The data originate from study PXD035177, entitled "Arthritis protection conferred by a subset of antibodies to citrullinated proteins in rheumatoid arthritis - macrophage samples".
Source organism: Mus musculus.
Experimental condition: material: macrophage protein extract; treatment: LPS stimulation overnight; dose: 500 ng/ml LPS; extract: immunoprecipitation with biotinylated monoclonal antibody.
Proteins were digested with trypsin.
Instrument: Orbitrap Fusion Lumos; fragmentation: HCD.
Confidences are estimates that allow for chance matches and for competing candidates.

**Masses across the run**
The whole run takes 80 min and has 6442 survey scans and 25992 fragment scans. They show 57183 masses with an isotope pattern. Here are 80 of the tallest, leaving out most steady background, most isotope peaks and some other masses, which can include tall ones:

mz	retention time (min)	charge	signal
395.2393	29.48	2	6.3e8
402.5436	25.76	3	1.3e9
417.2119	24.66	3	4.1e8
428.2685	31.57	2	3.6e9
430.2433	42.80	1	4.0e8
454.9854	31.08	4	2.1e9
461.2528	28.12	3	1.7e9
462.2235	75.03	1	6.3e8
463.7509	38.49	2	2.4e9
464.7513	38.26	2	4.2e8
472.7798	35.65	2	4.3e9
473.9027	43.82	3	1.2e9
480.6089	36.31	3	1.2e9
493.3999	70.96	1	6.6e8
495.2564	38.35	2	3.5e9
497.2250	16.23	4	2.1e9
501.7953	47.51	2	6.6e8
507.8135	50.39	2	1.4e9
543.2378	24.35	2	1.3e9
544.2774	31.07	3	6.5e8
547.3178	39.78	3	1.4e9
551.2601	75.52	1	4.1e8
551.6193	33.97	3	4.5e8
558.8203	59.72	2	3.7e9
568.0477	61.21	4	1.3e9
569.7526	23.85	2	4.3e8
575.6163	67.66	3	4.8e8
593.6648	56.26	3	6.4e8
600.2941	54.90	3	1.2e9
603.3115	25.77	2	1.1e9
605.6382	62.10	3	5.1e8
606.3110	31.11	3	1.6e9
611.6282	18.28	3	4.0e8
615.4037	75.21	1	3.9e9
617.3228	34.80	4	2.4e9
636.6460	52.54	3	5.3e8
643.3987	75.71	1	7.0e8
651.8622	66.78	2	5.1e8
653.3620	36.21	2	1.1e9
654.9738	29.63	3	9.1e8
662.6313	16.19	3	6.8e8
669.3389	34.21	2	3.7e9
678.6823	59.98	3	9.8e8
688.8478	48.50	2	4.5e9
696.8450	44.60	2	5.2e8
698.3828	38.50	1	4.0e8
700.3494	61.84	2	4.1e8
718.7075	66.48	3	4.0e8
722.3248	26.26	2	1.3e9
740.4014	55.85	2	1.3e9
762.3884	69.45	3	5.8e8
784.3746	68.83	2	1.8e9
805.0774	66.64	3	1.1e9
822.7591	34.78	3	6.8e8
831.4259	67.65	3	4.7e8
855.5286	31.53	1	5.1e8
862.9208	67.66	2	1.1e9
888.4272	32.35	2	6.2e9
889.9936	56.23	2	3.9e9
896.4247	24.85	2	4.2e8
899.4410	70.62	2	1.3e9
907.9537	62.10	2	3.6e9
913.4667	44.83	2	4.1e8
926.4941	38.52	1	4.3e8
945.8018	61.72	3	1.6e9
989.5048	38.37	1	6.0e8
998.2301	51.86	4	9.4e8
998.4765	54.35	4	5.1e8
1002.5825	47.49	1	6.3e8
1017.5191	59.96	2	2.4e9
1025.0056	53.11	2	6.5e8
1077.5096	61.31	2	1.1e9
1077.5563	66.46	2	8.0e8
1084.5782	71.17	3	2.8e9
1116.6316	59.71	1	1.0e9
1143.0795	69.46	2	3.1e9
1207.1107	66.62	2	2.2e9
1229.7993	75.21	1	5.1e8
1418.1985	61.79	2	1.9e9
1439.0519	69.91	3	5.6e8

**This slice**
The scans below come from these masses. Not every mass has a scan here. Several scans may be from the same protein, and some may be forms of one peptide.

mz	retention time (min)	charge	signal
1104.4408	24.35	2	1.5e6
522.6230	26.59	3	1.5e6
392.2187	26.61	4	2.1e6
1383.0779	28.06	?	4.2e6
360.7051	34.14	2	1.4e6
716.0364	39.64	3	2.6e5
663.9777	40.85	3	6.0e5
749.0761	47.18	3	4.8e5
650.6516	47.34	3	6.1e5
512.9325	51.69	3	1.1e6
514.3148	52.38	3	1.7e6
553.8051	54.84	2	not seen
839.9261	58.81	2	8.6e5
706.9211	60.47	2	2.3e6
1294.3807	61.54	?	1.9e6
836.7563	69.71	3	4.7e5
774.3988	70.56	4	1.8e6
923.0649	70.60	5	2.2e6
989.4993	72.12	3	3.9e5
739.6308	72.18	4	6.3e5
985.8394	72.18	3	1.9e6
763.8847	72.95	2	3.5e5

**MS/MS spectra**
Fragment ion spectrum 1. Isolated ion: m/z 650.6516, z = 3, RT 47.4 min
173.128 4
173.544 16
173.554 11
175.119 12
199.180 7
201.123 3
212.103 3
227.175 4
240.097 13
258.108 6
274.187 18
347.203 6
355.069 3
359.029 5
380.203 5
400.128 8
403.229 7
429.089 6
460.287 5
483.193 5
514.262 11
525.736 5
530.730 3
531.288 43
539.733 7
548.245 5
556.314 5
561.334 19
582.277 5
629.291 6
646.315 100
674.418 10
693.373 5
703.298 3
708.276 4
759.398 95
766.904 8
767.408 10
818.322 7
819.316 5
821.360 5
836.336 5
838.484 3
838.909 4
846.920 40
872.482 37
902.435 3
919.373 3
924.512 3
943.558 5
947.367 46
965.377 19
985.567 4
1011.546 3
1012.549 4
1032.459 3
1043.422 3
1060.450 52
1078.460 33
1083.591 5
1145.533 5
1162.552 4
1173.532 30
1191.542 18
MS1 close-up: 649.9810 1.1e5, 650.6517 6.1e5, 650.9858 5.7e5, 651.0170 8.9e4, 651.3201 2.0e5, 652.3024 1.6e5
Possible sequences:
  EQC[Carbamidomethyl]FRDELLLDQEVR, probability 99%
Interpreted peaks: 175.119 (y(1)+) | 199.180 (internal-LL-CO) | 227.175 (internal-LL) | 240.097 (b(2)-H2O+) | 258.108 (b(2)+) | 274.187 (y(2)+) | 380.203 (y(6)++) | 400.128 (b(3)-H2O+) | 403.229 (y(3)+) | 483.193 (b(7)++) | 514.262 (y(4)-NH3+) | 530.730 (b(8)-H2O++) | 531.288 (y(4)+) | 539.733 (b(8)++) | 548.245 (internal-FRDE) | 629.291 (y(5)-NH3+) | 646.315 (y(5)+) | 693.373 (y(11)++) | 703.298 (b(5)-H2O+) | 759.398 (y(6)+) | 766.904 (y(12)++) | 767.408 (y(12)++ M+1) | 818.322 (b(6)-H2O+) | 836.336 (b(6)+) | 846.920 (y(13)++) | 872.482 (y(7)+) | 902.435 (y(14)-NH3++) | 947.367 (b(7)-H2O+) | 965.377 (b(7)+) | 985.567 (y(8)+) | 1060.450 (b(8)-H2O+) | 1078.460 (b(8)+) | 1173.532 (b(9)-H2O+) | 1191.542 (b(9)+)

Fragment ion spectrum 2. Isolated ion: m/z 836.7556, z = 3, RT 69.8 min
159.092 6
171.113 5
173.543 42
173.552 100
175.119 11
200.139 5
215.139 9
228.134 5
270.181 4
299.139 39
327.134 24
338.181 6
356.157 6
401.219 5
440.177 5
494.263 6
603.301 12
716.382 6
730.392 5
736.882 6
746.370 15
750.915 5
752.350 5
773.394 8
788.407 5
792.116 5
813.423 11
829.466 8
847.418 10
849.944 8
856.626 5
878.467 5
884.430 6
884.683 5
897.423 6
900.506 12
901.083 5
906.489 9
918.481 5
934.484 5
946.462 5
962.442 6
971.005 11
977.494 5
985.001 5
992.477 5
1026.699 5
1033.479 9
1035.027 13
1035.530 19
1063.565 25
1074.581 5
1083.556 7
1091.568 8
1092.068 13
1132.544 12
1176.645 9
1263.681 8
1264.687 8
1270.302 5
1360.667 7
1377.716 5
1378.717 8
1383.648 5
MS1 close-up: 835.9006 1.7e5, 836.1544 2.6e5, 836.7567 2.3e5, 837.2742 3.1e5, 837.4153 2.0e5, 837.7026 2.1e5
Possible sequences:
  YYLTDNLTFNSIYALIQHYR, probability 99%
Interpreted peaks: 175.119 (y(1)+) | 299.139 (a(2)+) | 327.134 (b(2)+) | 338.181 (y(2)+) | 603.301 (y(4)+) | 716.382 (y(5)+) | 813.423 (y(13)++) | 829.466 (y(6)+) | 900.506 (y(7)+) | 918.481 (y(15)-NH3++) | 1035.027 (y(17)++) | 1035.530 (y(17)++ M+1) | 1063.565 (y(8)+) | 1091.568 (y(18)++) | 1092.068 (y(18)++ M+1) | 1176.645 (y(9)+) | 1263.681 (y(10)+) | 1264.687 (y(10)+ M+1) | 1377.716 (y(11)+) | 1378.717 (y(11)+ M+1)

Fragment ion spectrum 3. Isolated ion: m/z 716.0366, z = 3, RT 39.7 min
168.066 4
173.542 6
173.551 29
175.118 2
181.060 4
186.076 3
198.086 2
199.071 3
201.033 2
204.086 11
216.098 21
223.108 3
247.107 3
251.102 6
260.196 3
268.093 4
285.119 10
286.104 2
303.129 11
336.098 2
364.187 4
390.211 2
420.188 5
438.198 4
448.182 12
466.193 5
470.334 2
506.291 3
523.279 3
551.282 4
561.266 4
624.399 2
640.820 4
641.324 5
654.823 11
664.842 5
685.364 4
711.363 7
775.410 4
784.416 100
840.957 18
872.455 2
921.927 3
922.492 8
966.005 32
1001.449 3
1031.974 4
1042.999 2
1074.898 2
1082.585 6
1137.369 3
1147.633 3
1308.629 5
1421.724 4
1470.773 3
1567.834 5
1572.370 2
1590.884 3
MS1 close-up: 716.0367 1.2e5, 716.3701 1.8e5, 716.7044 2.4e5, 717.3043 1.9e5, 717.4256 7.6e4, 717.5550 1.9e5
Possible sequences:
  SQSYIPTSGC[Carbamidomethyl]RPSTGPPLIK, probability 90%
Interpreted peaks: 198.086 (b(2)-H2O+) | 199.071 (b(2)-NH3+) | 216.098 (b(2)+) | 223.108 (internal-SY-CO) | 251.102 (internal-SY) | 260.196 (y(2)+) | 285.119 (b(3)-H2O+) | 286.104 (b(3)-NH3+) | 303.129 (b(3)+) | 364.187 (internal-SYI) | 438.198 (a(4)+) | 448.182 (b(4)-H2O+) | 466.193 (b(4)+) | 470.334 (y(4)+) | 561.266 (b(5)-H2O+) | 685.364 (y(13)++) | 775.410 (y(15)-H2O++) | 784.416 (y(15)++) | 840.957 (y(16)++) | 922.492 (y(17)++) | 966.005 (y(18)++) | 1470.773 (y(14)+) | 1567.834 (y(15)+)

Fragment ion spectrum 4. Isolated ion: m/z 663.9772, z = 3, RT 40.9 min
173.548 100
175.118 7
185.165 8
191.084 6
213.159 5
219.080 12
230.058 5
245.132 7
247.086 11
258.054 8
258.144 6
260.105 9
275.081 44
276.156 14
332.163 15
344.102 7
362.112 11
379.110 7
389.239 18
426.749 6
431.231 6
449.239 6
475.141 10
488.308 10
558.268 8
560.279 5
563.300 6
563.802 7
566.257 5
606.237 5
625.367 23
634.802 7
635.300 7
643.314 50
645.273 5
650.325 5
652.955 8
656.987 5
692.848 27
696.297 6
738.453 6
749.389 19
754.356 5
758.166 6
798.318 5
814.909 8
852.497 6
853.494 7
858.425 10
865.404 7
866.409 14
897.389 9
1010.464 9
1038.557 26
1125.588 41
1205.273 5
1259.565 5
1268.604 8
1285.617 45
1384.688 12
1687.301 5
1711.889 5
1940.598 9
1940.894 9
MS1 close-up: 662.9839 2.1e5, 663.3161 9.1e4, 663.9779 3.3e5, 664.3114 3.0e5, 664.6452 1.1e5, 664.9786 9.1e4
Possible sequences:
  NC[Carbamidomethyl]SMLVC[Carbamidomethyl]SGENIHVIEK, probability 99%
Interpreted peaks: 185.165 (internal-LV-CO) | 191.084 (internal-SM-CO) | 213.159 (internal-LV) | 219.080 (internal-SM) | 245.132 (internal-ML) | 247.086 (a(2)+) | 258.054 (b(2)-NH3+) | 258.144 (y(2)-H2O+) | 260.105 (internal-VC[Carbamidomethyl]) | 275.081 (b(2)+) | 276.156 (y(2)+) | 332.163 (internal-SML) | 344.102 (b(3)-H2O+) | 362.112 (b(3)+) | 379.110 (internal-C[Carbamidomethyl]SM) | 389.239 (y(3)+) | 426.749 (y(7)++) | 431.231 (internal-SMLV) | 475.141 (b(4)-H2O+) | 488.308 (y(4)+) | 563.300 (y(10)++) | 563.802 (y(10)++ M+1) | 606.237 (b(5)+) | 625.367 (y(5)+) | 634.802 (y(11)-NH3++) | 635.300 (y(11)-NH3++ M+1) | 643.314 (y(11)++) | 692.848 (y(12)++) | 738.453 (y(6)+) | 749.389 (y(13)++) | 814.909 (y(14)++) | 852.497 (y(7)+) | 858.425 (y(15)++) | 1038.557 (y(9)+) | 1125.588 (y(10)+) | 1268.604 (y(11)-NH3+) | 1285.617 (y(11)+) | 1384.688 (y(12)+)

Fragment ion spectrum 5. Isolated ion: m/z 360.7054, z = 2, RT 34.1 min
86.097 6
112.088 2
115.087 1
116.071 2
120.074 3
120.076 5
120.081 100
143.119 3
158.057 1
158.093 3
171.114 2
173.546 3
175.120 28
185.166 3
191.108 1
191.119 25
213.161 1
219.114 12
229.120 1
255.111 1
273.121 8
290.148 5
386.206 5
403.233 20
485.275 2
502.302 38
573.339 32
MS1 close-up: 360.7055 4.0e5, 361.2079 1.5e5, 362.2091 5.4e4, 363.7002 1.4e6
Possible sequences:
  AFAGQVK, probability 35%
Interpreted peaks: 120.081 (imm. F) | 191.119 (a(2)+) | 219.114 (b(2)+) | 290.148 (b(3)+) | 485.275 (y(5)-NH3+) | 502.302 (y(5)+)

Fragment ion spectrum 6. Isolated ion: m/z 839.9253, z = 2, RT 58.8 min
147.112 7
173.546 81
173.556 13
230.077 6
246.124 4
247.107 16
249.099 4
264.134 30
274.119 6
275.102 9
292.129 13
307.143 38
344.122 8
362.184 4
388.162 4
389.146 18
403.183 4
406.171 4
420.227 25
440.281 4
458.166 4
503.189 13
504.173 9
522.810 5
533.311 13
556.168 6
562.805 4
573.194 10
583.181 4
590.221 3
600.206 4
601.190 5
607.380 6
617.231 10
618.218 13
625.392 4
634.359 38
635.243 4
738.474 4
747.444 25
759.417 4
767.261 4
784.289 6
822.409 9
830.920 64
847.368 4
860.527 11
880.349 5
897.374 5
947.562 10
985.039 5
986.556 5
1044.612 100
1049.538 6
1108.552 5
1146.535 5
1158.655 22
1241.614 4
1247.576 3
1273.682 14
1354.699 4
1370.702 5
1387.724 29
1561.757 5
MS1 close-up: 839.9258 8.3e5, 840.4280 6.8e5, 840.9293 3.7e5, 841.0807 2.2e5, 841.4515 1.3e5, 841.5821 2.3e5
Possible sequences:
  QYNDNPSLITLLC[Carbamidomethyl]K, probability 99%
Interpreted peaks: 147.112 (y(1)+) | 230.077 (internal-ND) | 264.134 (a(2)+) | 274.119 (b(2)-H2O+) | 275.102 (b(2)-NH3+) | 292.129 (b(2)+) | 307.143 (y(2)+) | 344.122 (internal-NDN) | 388.162 (b(3)-H2O+) | 389.146 (b(3)-NH3+) | 406.171 (b(3)+) | 420.227 (y(3)+) | 503.189 (b(4)-H2O+) | 504.173 (b(4)-NH3+) | 522.810 (y(9)++) | 533.311 (y(4)+) | 617.231 (b(5)-H2O+) | 618.218 (b(5)-NH3+) | 625.392 (internal-PSLITL) | 634.359 (y(5)+) | 635.243 (b(5)+) | 747.444 (y(6)+) | 830.920 (precursor-H2O++) | 860.527 (y(7)+) | 947.562 (y(8)+) | 1044.612 (y(9)+) | 1146.535 (b(10)+) | 1158.655 (y(10)+) | 1241.614 (b(11)-H2O+) | 1273.682 (y(11)+) | 1354.699 (b(12)-H2O+) | 1370.702 (y(12)-NH3+) | 1387.724 (y(12)+)

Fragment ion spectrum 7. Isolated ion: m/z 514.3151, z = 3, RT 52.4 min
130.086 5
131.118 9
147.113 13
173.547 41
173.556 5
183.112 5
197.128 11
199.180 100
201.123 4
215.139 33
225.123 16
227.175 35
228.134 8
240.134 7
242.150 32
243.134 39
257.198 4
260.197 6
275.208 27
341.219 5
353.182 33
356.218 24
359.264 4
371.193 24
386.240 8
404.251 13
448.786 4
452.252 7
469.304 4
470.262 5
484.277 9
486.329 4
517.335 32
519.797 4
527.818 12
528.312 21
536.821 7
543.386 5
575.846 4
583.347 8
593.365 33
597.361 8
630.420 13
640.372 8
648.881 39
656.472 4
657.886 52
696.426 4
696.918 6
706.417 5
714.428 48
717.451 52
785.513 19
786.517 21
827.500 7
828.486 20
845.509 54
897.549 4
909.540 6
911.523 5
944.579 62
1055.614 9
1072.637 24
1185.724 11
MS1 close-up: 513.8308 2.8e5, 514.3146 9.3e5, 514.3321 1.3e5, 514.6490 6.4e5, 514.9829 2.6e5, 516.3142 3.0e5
Possible sequences:
  ILELQVQSILEKK, probability 99%
Interpreted peaks: 130.086 (y(1)-NH3+) | 147.113 (y(1)+) | 183.112 (internal-SI-H2O) | 199.180 (a(2)+) | 201.123 (internal-SI) | 215.139 (internal-LE-CO) | 225.123 (internal-LE-H2O) | 227.175 (b(2)+) | 228.134 (internal-QV) | 242.150 (internal-LQ) | 243.134 (internal-LE) | 257.198 (y(2)-H2O+) | 275.208 (y(2)+) | 341.219 (internal-LQV) | 353.182 (internal-ELQ-H2O) | 356.218 (b(3)+) | 371.193 (internal-ELQ) | 386.240 (y(3)-H2O+) | 404.251 (y(3)+) | 469.304 (b(4)+) | 470.262 (internal-ELQV) | 484.277 (internal-LELQ) | 517.335 (y(4)+) | 527.818 (y(9)-H2O++) | 528.312 (y(9)-NH3++) | 536.821 (y(9)++) | 593.365 (y(10)++) | 597.361 (b(5)+) | 630.420 (y(5)+) | 648.881 (y(11)-H2O++) | 657.886 (y(11)++) | 696.426 (b(6)+) | 714.428 (y(12)++) | 717.451 (y(6)+) | 827.500 (y(7)-H2O+) | 828.486 (y(7)-NH3+) | 845.509 (y(7)+) | 911.523 (b(8)+) | 944.579 (y(8)+) | 1055.614 (y(9)-NH3+) | 1072.637 (y(9)+) | 1185.724 (y(10)+)

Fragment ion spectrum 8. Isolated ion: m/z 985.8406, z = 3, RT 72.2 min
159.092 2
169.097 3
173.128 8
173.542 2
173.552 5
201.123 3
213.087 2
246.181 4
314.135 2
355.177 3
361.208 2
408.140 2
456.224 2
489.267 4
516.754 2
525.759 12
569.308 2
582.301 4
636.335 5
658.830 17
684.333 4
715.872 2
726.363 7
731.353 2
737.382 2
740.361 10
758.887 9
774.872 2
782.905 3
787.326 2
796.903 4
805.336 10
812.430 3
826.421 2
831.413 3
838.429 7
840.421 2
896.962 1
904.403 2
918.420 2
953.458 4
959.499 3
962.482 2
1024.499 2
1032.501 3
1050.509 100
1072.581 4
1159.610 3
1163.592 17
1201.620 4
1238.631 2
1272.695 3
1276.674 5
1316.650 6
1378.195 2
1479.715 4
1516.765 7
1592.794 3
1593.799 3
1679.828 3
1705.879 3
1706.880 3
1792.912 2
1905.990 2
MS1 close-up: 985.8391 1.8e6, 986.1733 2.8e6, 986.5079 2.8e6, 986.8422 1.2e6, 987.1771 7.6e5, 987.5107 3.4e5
Possible sequences:
  SIPAWTLDKFIEDYLLPDTTFGADVK, probability 99%
Interpreted peaks: 159.092 (imm. W) | 169.097 (internal-PA) | 173.128 (a(2)+) | 201.123 (b(2)+) | 213.087 (internal-PD) | 246.181 (y(2)+) | 314.135 (internal-PDT) | 355.177 (internal-PAW) | 361.208 (y(3)+) | 408.140 (internal-EDY) | 456.224 (internal-PAWT) | 489.267 (y(5)+) | 516.754 (y(10)-H2O++) | 525.759 (y(10)++) | 569.308 (internal-PAWTL) | 582.301 (y(11)++) | 636.335 (y(6)+) | 684.333 (internal-PAWTLD) | 737.382 (y(7)+) | 758.887 (b(13)++) | 831.413 (b(14)-H2O++) | 838.429 (y(8)+) | 840.421 (b(14)++) | 896.962 (b(15)++) | 953.458 (y(9)+) | 1032.501 (y(10)-H2O+) | 1050.509 (y(10)+) | 1159.610 (b(10)+) | 1163.592 (y(11)+) | 1272.695 (b(11)+) | 1276.674 (y(12)+) | 1378.195 (y(24)++) | 1516.765 (b(13)+) | 1679.828 (b(14)+) | 1792.912 (b(15)+) | 1905.990 (b(16)+)

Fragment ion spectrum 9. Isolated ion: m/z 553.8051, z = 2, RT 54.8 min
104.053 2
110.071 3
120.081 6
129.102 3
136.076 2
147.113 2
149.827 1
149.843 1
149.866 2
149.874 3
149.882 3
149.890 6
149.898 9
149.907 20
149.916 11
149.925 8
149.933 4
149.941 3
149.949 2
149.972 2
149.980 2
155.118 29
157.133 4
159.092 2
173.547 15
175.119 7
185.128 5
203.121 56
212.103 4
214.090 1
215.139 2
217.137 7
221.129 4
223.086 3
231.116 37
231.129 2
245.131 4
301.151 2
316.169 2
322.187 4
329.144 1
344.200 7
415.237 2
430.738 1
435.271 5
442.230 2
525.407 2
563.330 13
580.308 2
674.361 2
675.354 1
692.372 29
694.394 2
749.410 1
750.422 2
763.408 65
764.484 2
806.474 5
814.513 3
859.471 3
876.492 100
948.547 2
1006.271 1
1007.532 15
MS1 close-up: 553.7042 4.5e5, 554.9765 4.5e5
Possible sequences:
  VMLAEQLFR, probability 99%
Interpreted peaks: 104.053 (imm. M) | 120.081 (imm. F) | 157.133 (internal-LA-CO) | 175.119 (y(1)+) | 185.128 (internal-LA) | 203.121 (a(2)+) | 217.137 (internal-ML-CO) | 231.116 (b(2)+) | 245.131 (internal-ML) | 316.169 (internal-MLA) | 322.187 (y(2)+) | 329.144 (internal-AEQ) | 344.200 (b(3)+) | 415.237 (b(4)+) | 435.271 (y(3)+) | 442.230 (internal-LAEQ) | 563.330 (y(4)+) | 674.361 (y(5)-H2O+) | 692.372 (y(5)+) | 763.408 (y(6)+) | 859.471 (y(7)-NH3+) | 876.492 (y(7)+) | 1007.532 (y(8)+)

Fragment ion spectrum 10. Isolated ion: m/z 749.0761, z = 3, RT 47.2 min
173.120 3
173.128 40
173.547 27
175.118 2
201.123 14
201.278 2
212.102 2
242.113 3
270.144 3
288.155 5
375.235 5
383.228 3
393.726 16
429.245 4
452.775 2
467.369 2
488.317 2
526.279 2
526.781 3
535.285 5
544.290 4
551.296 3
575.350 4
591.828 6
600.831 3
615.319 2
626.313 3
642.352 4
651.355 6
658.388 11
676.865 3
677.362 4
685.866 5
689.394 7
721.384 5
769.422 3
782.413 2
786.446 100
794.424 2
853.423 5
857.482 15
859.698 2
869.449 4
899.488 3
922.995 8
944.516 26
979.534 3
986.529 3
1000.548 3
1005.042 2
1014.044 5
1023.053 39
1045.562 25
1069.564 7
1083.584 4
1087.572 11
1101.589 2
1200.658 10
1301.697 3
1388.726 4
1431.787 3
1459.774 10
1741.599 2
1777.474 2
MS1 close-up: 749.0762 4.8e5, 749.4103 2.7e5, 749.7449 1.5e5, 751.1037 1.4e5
Possible sequences:
  SISLTRPGSSTLTSAPNSILSR, probability 99%
Interpreted peaks: 173.128 (a(2)+) | 175.118 (y(1)+) | 201.123 (b(2)+) | 212.102 (internal-PN) | 242.113 (internal-PGS) | 270.144 (b(3)-H2O+) | 288.155 (b(3)+) | 375.235 (y(3)+) | 383.228 (b(4)-H2O+) | 393.726 (y(7)++) | 429.245 (y(8)++) | 488.317 (y(4)+) | 535.285 (b(11)-H2O++) | 544.290 (b(11)++) | 575.350 (y(5)+) | 591.828 (b(12)-H2O++) | 600.831 (b(12)++) | 642.352 (b(13)-H2O++) | 651.355 (b(13)++) | 658.388 (b(6)+) | 685.866 (b(14)-H2O++) | 689.394 (y(6)+) | 721.384 (b(15)-H2O++) | 769.422 (y(7)-NH3+) | 786.446 (y(7)+) | 794.424 (y(16)++) | 857.482 (y(8)+) | 899.488 (b(9)+) | 922.995 (y(18)++) | 944.516 (y(9)+) | 979.534 (y(19)++) | 986.529 (b(10)+) | 1014.044 (y(20)-H2O++) | 1023.053 (y(20)++) | 1045.562 (y(10)+) | 1069.564 (b(11)-H2O+) | 1087.572 (b(11)+) | 1200.658 (b(12)+) | 1301.697 (b(13)+) | 1388.726 (b(14)+) | 1431.787 (a(15)+) | 1459.774 (b(15)+)

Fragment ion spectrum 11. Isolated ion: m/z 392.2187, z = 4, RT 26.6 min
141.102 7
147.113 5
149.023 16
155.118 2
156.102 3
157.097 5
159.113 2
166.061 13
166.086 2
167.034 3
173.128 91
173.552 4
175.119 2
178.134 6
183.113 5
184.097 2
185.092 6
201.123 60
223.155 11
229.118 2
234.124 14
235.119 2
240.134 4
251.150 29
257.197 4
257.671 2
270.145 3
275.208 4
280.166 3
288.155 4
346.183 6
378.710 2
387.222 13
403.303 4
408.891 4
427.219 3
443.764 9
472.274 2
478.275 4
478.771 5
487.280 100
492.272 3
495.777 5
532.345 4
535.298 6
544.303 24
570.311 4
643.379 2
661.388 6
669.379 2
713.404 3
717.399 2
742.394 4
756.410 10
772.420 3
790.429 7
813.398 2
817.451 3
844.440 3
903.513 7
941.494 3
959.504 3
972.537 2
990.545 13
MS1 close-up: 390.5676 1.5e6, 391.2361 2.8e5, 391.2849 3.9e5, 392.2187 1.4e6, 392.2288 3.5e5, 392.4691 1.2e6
Possible sequences:
  DLLHPSLEEEKKK, probability 99%
Interpreted peaks: 147.113 (y(1)+) | 201.123 (a(2)+) | 229.118 (b(2)+) | 240.134 (b(4)++) | 257.197 (y(2)-H2O+) | 257.671 (y(4)-H2O++) | 275.208 (y(2)+) | 403.303 (y(3)+) | 408.891 (y(10)+++) | 427.219 (internal-PSLE) | 495.777 (y(8)++) | 532.345 (y(4)+) | 535.298 (y(9)-H2O++) | 544.303 (y(9)++) | 643.379 (y(5)-H2O+) | 661.388 (y(5)+) | 669.379 (y(11)++) | 717.399 (y(12)-NH3++) | 772.420 (y(6)-H2O+) | 790.429 (y(6)+) | 903.513 (y(7)+) | 972.537 (y(8)-H2O+) | 990.545 (y(8)+)

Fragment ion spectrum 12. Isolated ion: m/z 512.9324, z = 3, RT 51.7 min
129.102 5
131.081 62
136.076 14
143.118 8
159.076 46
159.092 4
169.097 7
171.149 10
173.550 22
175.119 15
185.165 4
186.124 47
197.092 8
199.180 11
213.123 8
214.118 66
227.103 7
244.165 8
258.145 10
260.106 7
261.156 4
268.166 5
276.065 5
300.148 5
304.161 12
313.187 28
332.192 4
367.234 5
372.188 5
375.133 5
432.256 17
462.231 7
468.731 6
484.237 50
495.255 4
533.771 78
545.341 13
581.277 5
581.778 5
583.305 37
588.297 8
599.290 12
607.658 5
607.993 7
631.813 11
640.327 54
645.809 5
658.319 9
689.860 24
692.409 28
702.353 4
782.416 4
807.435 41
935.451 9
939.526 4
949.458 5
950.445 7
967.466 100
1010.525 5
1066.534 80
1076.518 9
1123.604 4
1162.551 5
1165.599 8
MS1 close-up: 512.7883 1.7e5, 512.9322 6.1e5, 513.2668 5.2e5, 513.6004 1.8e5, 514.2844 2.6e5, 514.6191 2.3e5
Possible sequences:
  SAVNVVC[Carbamidomethyl]DFLKER, probability 99%
Interpreted peaks: 131.081 (a(2)+) | 159.076 (b(2)+) | 175.119 (y(1)+) | 186.124 (internal-VN-CO) | 214.118 (internal-VN) | 258.145 (b(3)+) | 260.106 (internal-VC[Carbamidomethyl]) | 276.065 (internal-C[Carbamidomethyl]D) | 304.161 (y(2)+) | 313.187 (internal-VNV) | 372.188 (b(4)+) | 375.133 (internal-VC[Carbamidomethyl]D) | 432.256 (y(3)+) | 484.237 (y(7)++) | 533.771 (y(8)++) | 545.341 (y(4)+) | 583.305 (y(9)++) | 631.813 (y(10)-NH3++) | 640.327 (y(10)++) | 689.860 (y(11)++) | 692.409 (y(5)+) | 807.435 (y(6)+) | 949.458 (y(7)-H2O+) | 950.445 (y(7)-NH3+) | 967.466 (y(7)+) | 1066.534 (y(8)+) | 1165.599 (y(9)+)

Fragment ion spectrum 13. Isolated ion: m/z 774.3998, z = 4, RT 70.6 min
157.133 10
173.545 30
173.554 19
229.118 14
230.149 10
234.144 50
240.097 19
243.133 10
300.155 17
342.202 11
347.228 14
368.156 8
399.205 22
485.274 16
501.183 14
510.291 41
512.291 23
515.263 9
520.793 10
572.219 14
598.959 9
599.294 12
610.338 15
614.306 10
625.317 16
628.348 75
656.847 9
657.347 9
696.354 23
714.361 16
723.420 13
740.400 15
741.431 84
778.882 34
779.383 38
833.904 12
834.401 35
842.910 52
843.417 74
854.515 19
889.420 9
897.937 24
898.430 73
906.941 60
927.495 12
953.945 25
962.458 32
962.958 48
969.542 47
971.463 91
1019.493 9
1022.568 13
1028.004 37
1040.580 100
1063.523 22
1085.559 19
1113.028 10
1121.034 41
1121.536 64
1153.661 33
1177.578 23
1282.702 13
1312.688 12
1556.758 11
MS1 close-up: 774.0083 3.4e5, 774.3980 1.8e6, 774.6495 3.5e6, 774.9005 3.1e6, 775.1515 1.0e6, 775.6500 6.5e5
Possible sequences:
  KTPMGIILDALEQQEDNINKFADYISK, probability 99%
Interpreted peaks: 229.118 (internal-LD) | 230.149 (b(2)+) | 234.144 (y(2)+) | 243.133 (internal-LE) | 300.155 (internal-LDA) | 342.202 (internal-ILD) | 347.228 (y(3)+) | 399.205 (internal-PMGI) | 485.274 (b(9)++) | 510.291 (y(4)+) | 512.291 (internal-PMGII) | 515.263 (b(5)+) | 520.793 (b(10)++) | 610.338 (b(6)-H2O+) | 625.317 (y(5)+) | 628.348 (b(6)+) | 656.847 (y(11)++) | 657.347 (y(11)++ M+1) | 696.354 (y(6)+) | 714.361 (y(12)++) | 723.420 (b(7)-H2O+) | 741.431 (b(7)+) | 778.882 (y(13)++) | 779.383 (y(13)++ M+1) | 833.904 (y(14)-H2O++) | 834.401 (y(14)-NH3++) | 842.910 (y(14)++) | 843.417 (y(7)+) | 854.515 (b(8)+) | 897.937 (y(15)-H2O++) | 898.430 (y(15)-NH3++) | 906.941 (y(15)++) | 962.458 (y(16)-H2O++) | 962.958 (y(16)-H2O++ M+1) | 969.542 (b(9)+) | 971.463 (y(16)++) | 1019.493 (y(17)-NH3++) | 1022.568 (b(10)-H2O+) | 1028.004 (y(17)++) | 1040.580 (b(10)+) | 1063.523 (y(18)++) | 1085.559 (y(9)+) | 1121.034 (y(19)++) | 1121.536 (y(19)++ M+1) | 1153.661 (b(11)+) | 1177.578 (y(20)++) | 1282.702 (b(12)+) | 1312.688 (y(11)+) | 1556.758 (y(13)+)

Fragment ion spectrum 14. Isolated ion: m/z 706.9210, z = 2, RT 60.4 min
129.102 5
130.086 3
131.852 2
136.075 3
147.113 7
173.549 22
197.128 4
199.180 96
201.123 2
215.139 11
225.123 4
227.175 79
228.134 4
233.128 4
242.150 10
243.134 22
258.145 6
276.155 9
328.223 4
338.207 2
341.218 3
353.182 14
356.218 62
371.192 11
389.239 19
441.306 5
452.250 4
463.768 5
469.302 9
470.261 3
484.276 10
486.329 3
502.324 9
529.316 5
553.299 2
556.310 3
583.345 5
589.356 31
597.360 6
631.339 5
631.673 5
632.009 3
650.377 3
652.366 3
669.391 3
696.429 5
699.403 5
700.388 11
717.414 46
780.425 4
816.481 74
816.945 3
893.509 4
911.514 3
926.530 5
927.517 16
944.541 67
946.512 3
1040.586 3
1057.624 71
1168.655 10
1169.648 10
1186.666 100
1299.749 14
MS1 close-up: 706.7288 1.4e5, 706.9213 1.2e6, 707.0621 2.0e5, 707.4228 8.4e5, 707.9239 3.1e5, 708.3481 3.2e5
Against scan 7, the neutral mass is about 128.10 Da lighter. Recurring here: scan 7's b(2)+, b(3)+, b(4)+, b(5)+, b(6)+, b(8)+ and y(1)+. Shifted by that mass: scan 7's y(3)+ to 276.155 (y(2)+ here), y(4)+ to 389.239 (y(3)+ here), y(5)+ to 502.324 (y(4)+ here), y(6)+ to 589.356 (y(5)+ here), y(7)+ to 717.414 (y(6)+ here).
Possible sequences:
  ILELQVQSILEK, probability 99%
Interpreted peaks: 129.102 (y(1)-H2O+) | 130.086 (y(1)-NH3+) | 147.113 (y(1)+) | 199.180 (a(2)+) | 201.123 (internal-SI) | 215.139 (internal-LE-CO) | 225.123 (internal-LE-H2O) | 227.175 (b(2)+) | 228.134 (internal-QV) | 242.150 (internal-LQ) | 243.134 (internal-LE) | 258.145 (y(2)-H2O+) | 276.155 (y(2)+) | 328.223 (a(3)+) | 338.207 (b(3)-H2O+) | 341.218 (internal-LQV) | 353.182 (internal-ELQ-H2O) | 356.218 (b(3)+) | 371.192 (internal-ELQ) | 389.239 (y(3)+) | 441.306 (a(4)+) | 463.768 (y(8)-H2O++) | 469.302 (b(4)+) | 470.261 (internal-ELQV) | 484.276 (internal-LELQ) | 502.324 (y(4)+) | 529.316 (y(9)++) | 589.356 (y(5)+) | 597.360 (b(5)+) | 650.377 (y(11)++) | 696.429 (b(6)+) | 699.403 (y(6)-H2O+) | 700.388 (y(6)-NH3+) | 717.414 (y(6)+) | 816.481 (y(7)+) | 893.509 (b(8)-H2O+) | 911.514 (b(8)+) | 926.530 (y(8)-H2O+) | 927.517 (y(8)-NH3+) | 944.541 (y(8)+) | 1057.624 (y(9)+) | 1168.655 (y(10)-H2O+) | 1169.648 (y(10)-NH3+) | 1186.666 (y(10)+) | 1299.749 (y(11)+)

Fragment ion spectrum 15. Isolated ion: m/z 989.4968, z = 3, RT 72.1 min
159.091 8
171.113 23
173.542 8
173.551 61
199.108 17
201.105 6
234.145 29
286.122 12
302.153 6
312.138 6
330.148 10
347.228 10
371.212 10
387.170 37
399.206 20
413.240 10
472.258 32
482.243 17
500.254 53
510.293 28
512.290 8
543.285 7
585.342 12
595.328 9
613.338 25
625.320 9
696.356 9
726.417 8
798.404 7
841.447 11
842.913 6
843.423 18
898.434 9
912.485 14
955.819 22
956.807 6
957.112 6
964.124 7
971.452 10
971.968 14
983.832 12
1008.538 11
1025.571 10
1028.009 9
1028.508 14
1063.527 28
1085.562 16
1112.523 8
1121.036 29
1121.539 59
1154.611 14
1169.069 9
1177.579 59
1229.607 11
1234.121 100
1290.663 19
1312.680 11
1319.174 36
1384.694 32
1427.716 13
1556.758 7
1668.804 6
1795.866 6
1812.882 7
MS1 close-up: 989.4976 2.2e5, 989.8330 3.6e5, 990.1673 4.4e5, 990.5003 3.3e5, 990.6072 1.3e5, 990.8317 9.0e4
Against scan 13, the neutral mass is about 128.10 Da lighter. Shared peaks include that scan's y(9)+, y(11)+, y(13)+, y(14)++, y(17)++, y(18)++, y(19)++ and y(20)++. Shifted by that mass: scan 13's b(5)+ to 387.170 (b(4)+ here), b(6)+ to 500.254 (b(5)+ here), b(7)+ to 613.338 (b(6)+ here), b(8)+ to 726.417 (b(7)+ here), b(9)+ to 841.447 (b(8)+ here).
Possible sequences:
  TPMGIILDALEQQEDNINKFADYISK, probability 99%
Interpreted peaks: 171.113 (a(2)+) | 199.108 (b(2)+) | 234.145 (y(2)+) | 286.122 (internal-PMG) | 302.153 (a(3)+) | 312.138 (b(3)-H2O+) | 330.148 (b(3)+) | 347.228 (y(3)+) | 387.170 (b(4)+) | 399.206 (internal-PMGI) | 413.240 (internal-ILDA) | 472.258 (a(5)+) | 482.243 (b(5)-H2O+) | 500.254 (b(5)+) | 510.293 (y(4)+) | 512.290 (internal-PMGII) | 543.285 (y(9)++) | 585.342 (a(6)+) | 595.328 (b(6)-H2O+) | 613.338 (b(6)+) | 625.320 (y(5)+) | 696.356 (y(6)+) | 726.417 (b(7)+) | 841.447 (b(8)+) | 842.913 (y(14)++) | 843.423 (y(7)+) | 898.434 (y(15)-NH3++) | 912.485 (b(9)+) | 955.819 (y(25)+++) | 983.832 (precursor-NH3+++) | 1025.571 (b(10)+) | 1028.009 (y(17)++) | 1028.508 (y(17)++ M+1) | 1063.527 (y(18)++) | 1085.562 (y(9)+) | 1112.523 (y(19)-NH3++) | 1121.036 (y(19)++) | 1121.539 (y(19)++ M+1) | 1154.611 (b(11)+) | 1169.069 (y(20)-NH3++) | 1177.579 (y(20)++) | 1234.121 (y(21)++) | 1290.663 (y(22)++) | 1312.680 (y(11)+) | 1319.174 (y(23)++) | 1384.694 (y(24)++) | 1427.716 (y(12)+) | 1556.758 (y(13)+) | 1812.882 (y(15)+)

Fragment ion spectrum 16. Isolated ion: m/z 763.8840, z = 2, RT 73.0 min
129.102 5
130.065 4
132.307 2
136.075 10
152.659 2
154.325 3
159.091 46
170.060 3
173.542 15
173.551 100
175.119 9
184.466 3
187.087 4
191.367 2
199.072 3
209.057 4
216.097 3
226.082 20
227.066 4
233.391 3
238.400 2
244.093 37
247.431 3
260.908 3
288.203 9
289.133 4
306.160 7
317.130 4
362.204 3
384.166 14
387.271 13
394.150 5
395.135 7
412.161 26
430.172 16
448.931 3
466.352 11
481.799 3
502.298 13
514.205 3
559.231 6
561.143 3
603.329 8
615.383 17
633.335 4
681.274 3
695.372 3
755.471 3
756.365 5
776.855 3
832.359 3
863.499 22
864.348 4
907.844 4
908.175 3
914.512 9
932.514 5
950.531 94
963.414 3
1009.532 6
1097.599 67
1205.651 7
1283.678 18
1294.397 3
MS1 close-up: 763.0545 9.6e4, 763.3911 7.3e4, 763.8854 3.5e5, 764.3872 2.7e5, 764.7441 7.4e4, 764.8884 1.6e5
Possible sequences:
  ENWFSTFLDVLR, probability 99%
Interpreted peaks: 159.091 (imm. W) | 175.119 (y(1)+) | 216.097 (a(2)+) | 226.082 (b(2)-H2O+) | 227.066 (b(2)-NH3+) | 244.093 (b(2)+) | 288.203 (y(2)+) | 387.271 (y(3)+) | 412.161 (b(3)-H2O+) | 430.172 (b(3)+) | 502.298 (y(4)+) | 559.231 (b(4)-H2O+) | 615.383 (y(5)+) | 633.335 (y(10)-H2O++) | 863.499 (y(7)+) | 932.514 (y(8)-H2O+) | 950.531 (y(8)+) | 1097.599 (y(9)+) | 1283.678 (y(10)+)

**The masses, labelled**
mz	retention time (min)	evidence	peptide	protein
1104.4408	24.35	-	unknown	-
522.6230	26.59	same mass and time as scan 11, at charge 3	DLLHPSLEEEKKK	Rps27l
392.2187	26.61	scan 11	DLLHPSLEEEKKK	Rps27l
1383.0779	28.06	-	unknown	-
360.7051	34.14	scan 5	AFAGQVK (only a guess)	Pkd1, if the peptide is right
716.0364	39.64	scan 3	SQSYIPTSGC[Carbamidomethyl]RPSTGPPLIK	Plekha2
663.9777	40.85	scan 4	NC[Carbamidomethyl]SMLVC[Carbamidomethyl]SGENIHVIEK	Ifih1
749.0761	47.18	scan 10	SISLTRPGSSTLTSAPNSILSR	Plekha2
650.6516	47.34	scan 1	EQC[Carbamidomethyl]FRDELLLDQEVR	Oasl2
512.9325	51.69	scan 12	SAVNVVC[Carbamidomethyl]DFLKER	Oas1a
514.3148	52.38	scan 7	ILELQVQSILEKK	Ifih1
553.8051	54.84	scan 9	VMLAEQLFR	Ifih1
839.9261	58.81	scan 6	QYNDNPSLITLLC[Carbamidomethyl]K	Ifih1
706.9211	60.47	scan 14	ILELQVQSILEK	Ifih1
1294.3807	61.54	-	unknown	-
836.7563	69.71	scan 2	YYLTDNLTFNSIYALIQHYR	Plcg2
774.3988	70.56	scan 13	KTPMGIILDALEQQEDNINKFADYISK	Arl6ip5
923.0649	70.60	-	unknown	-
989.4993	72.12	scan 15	TPMGIILDALEQQEDNINKFADYISK	Arl6ip5
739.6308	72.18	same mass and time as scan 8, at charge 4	SIPAWTLDKFIEDYLLPDTTFGADVK	Oas1a
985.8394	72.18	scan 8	SIPAWTLDKFIEDYLLPDTTFGADVK	Oas1a
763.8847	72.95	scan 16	ENWFSTFLDVLR	Ifih1

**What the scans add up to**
- Scans 3 and 10: 2 peptides of Pleckstrin homology domain-containing family A member 2 (Plekha2, Q9ERS5). These scans cover residues 182-201 and 312-333 of its 425 residues.
- Scans 4, 6, 7, 9, 14 and 16: 6 peptides of Interferon-induced helicase C domain-containing protein 1 (Ifih1, Q8R5F7). These scans cover residues 175-186, 367-375, 873-885 and 895-925 of its 1025 residues.
- Scans 8 and 12: 2 peptides of 2'-5'-oligoadenylate synthase 1A (Oas1a, P11928). These scans cover residues 7-45 of its 367 residues.
- Scans 13 and 15: 2 peptides of PRA1 family protein 3 (Arl6ip5, Q8R5J9). These scans cover residues 159-185 of its 188 residues.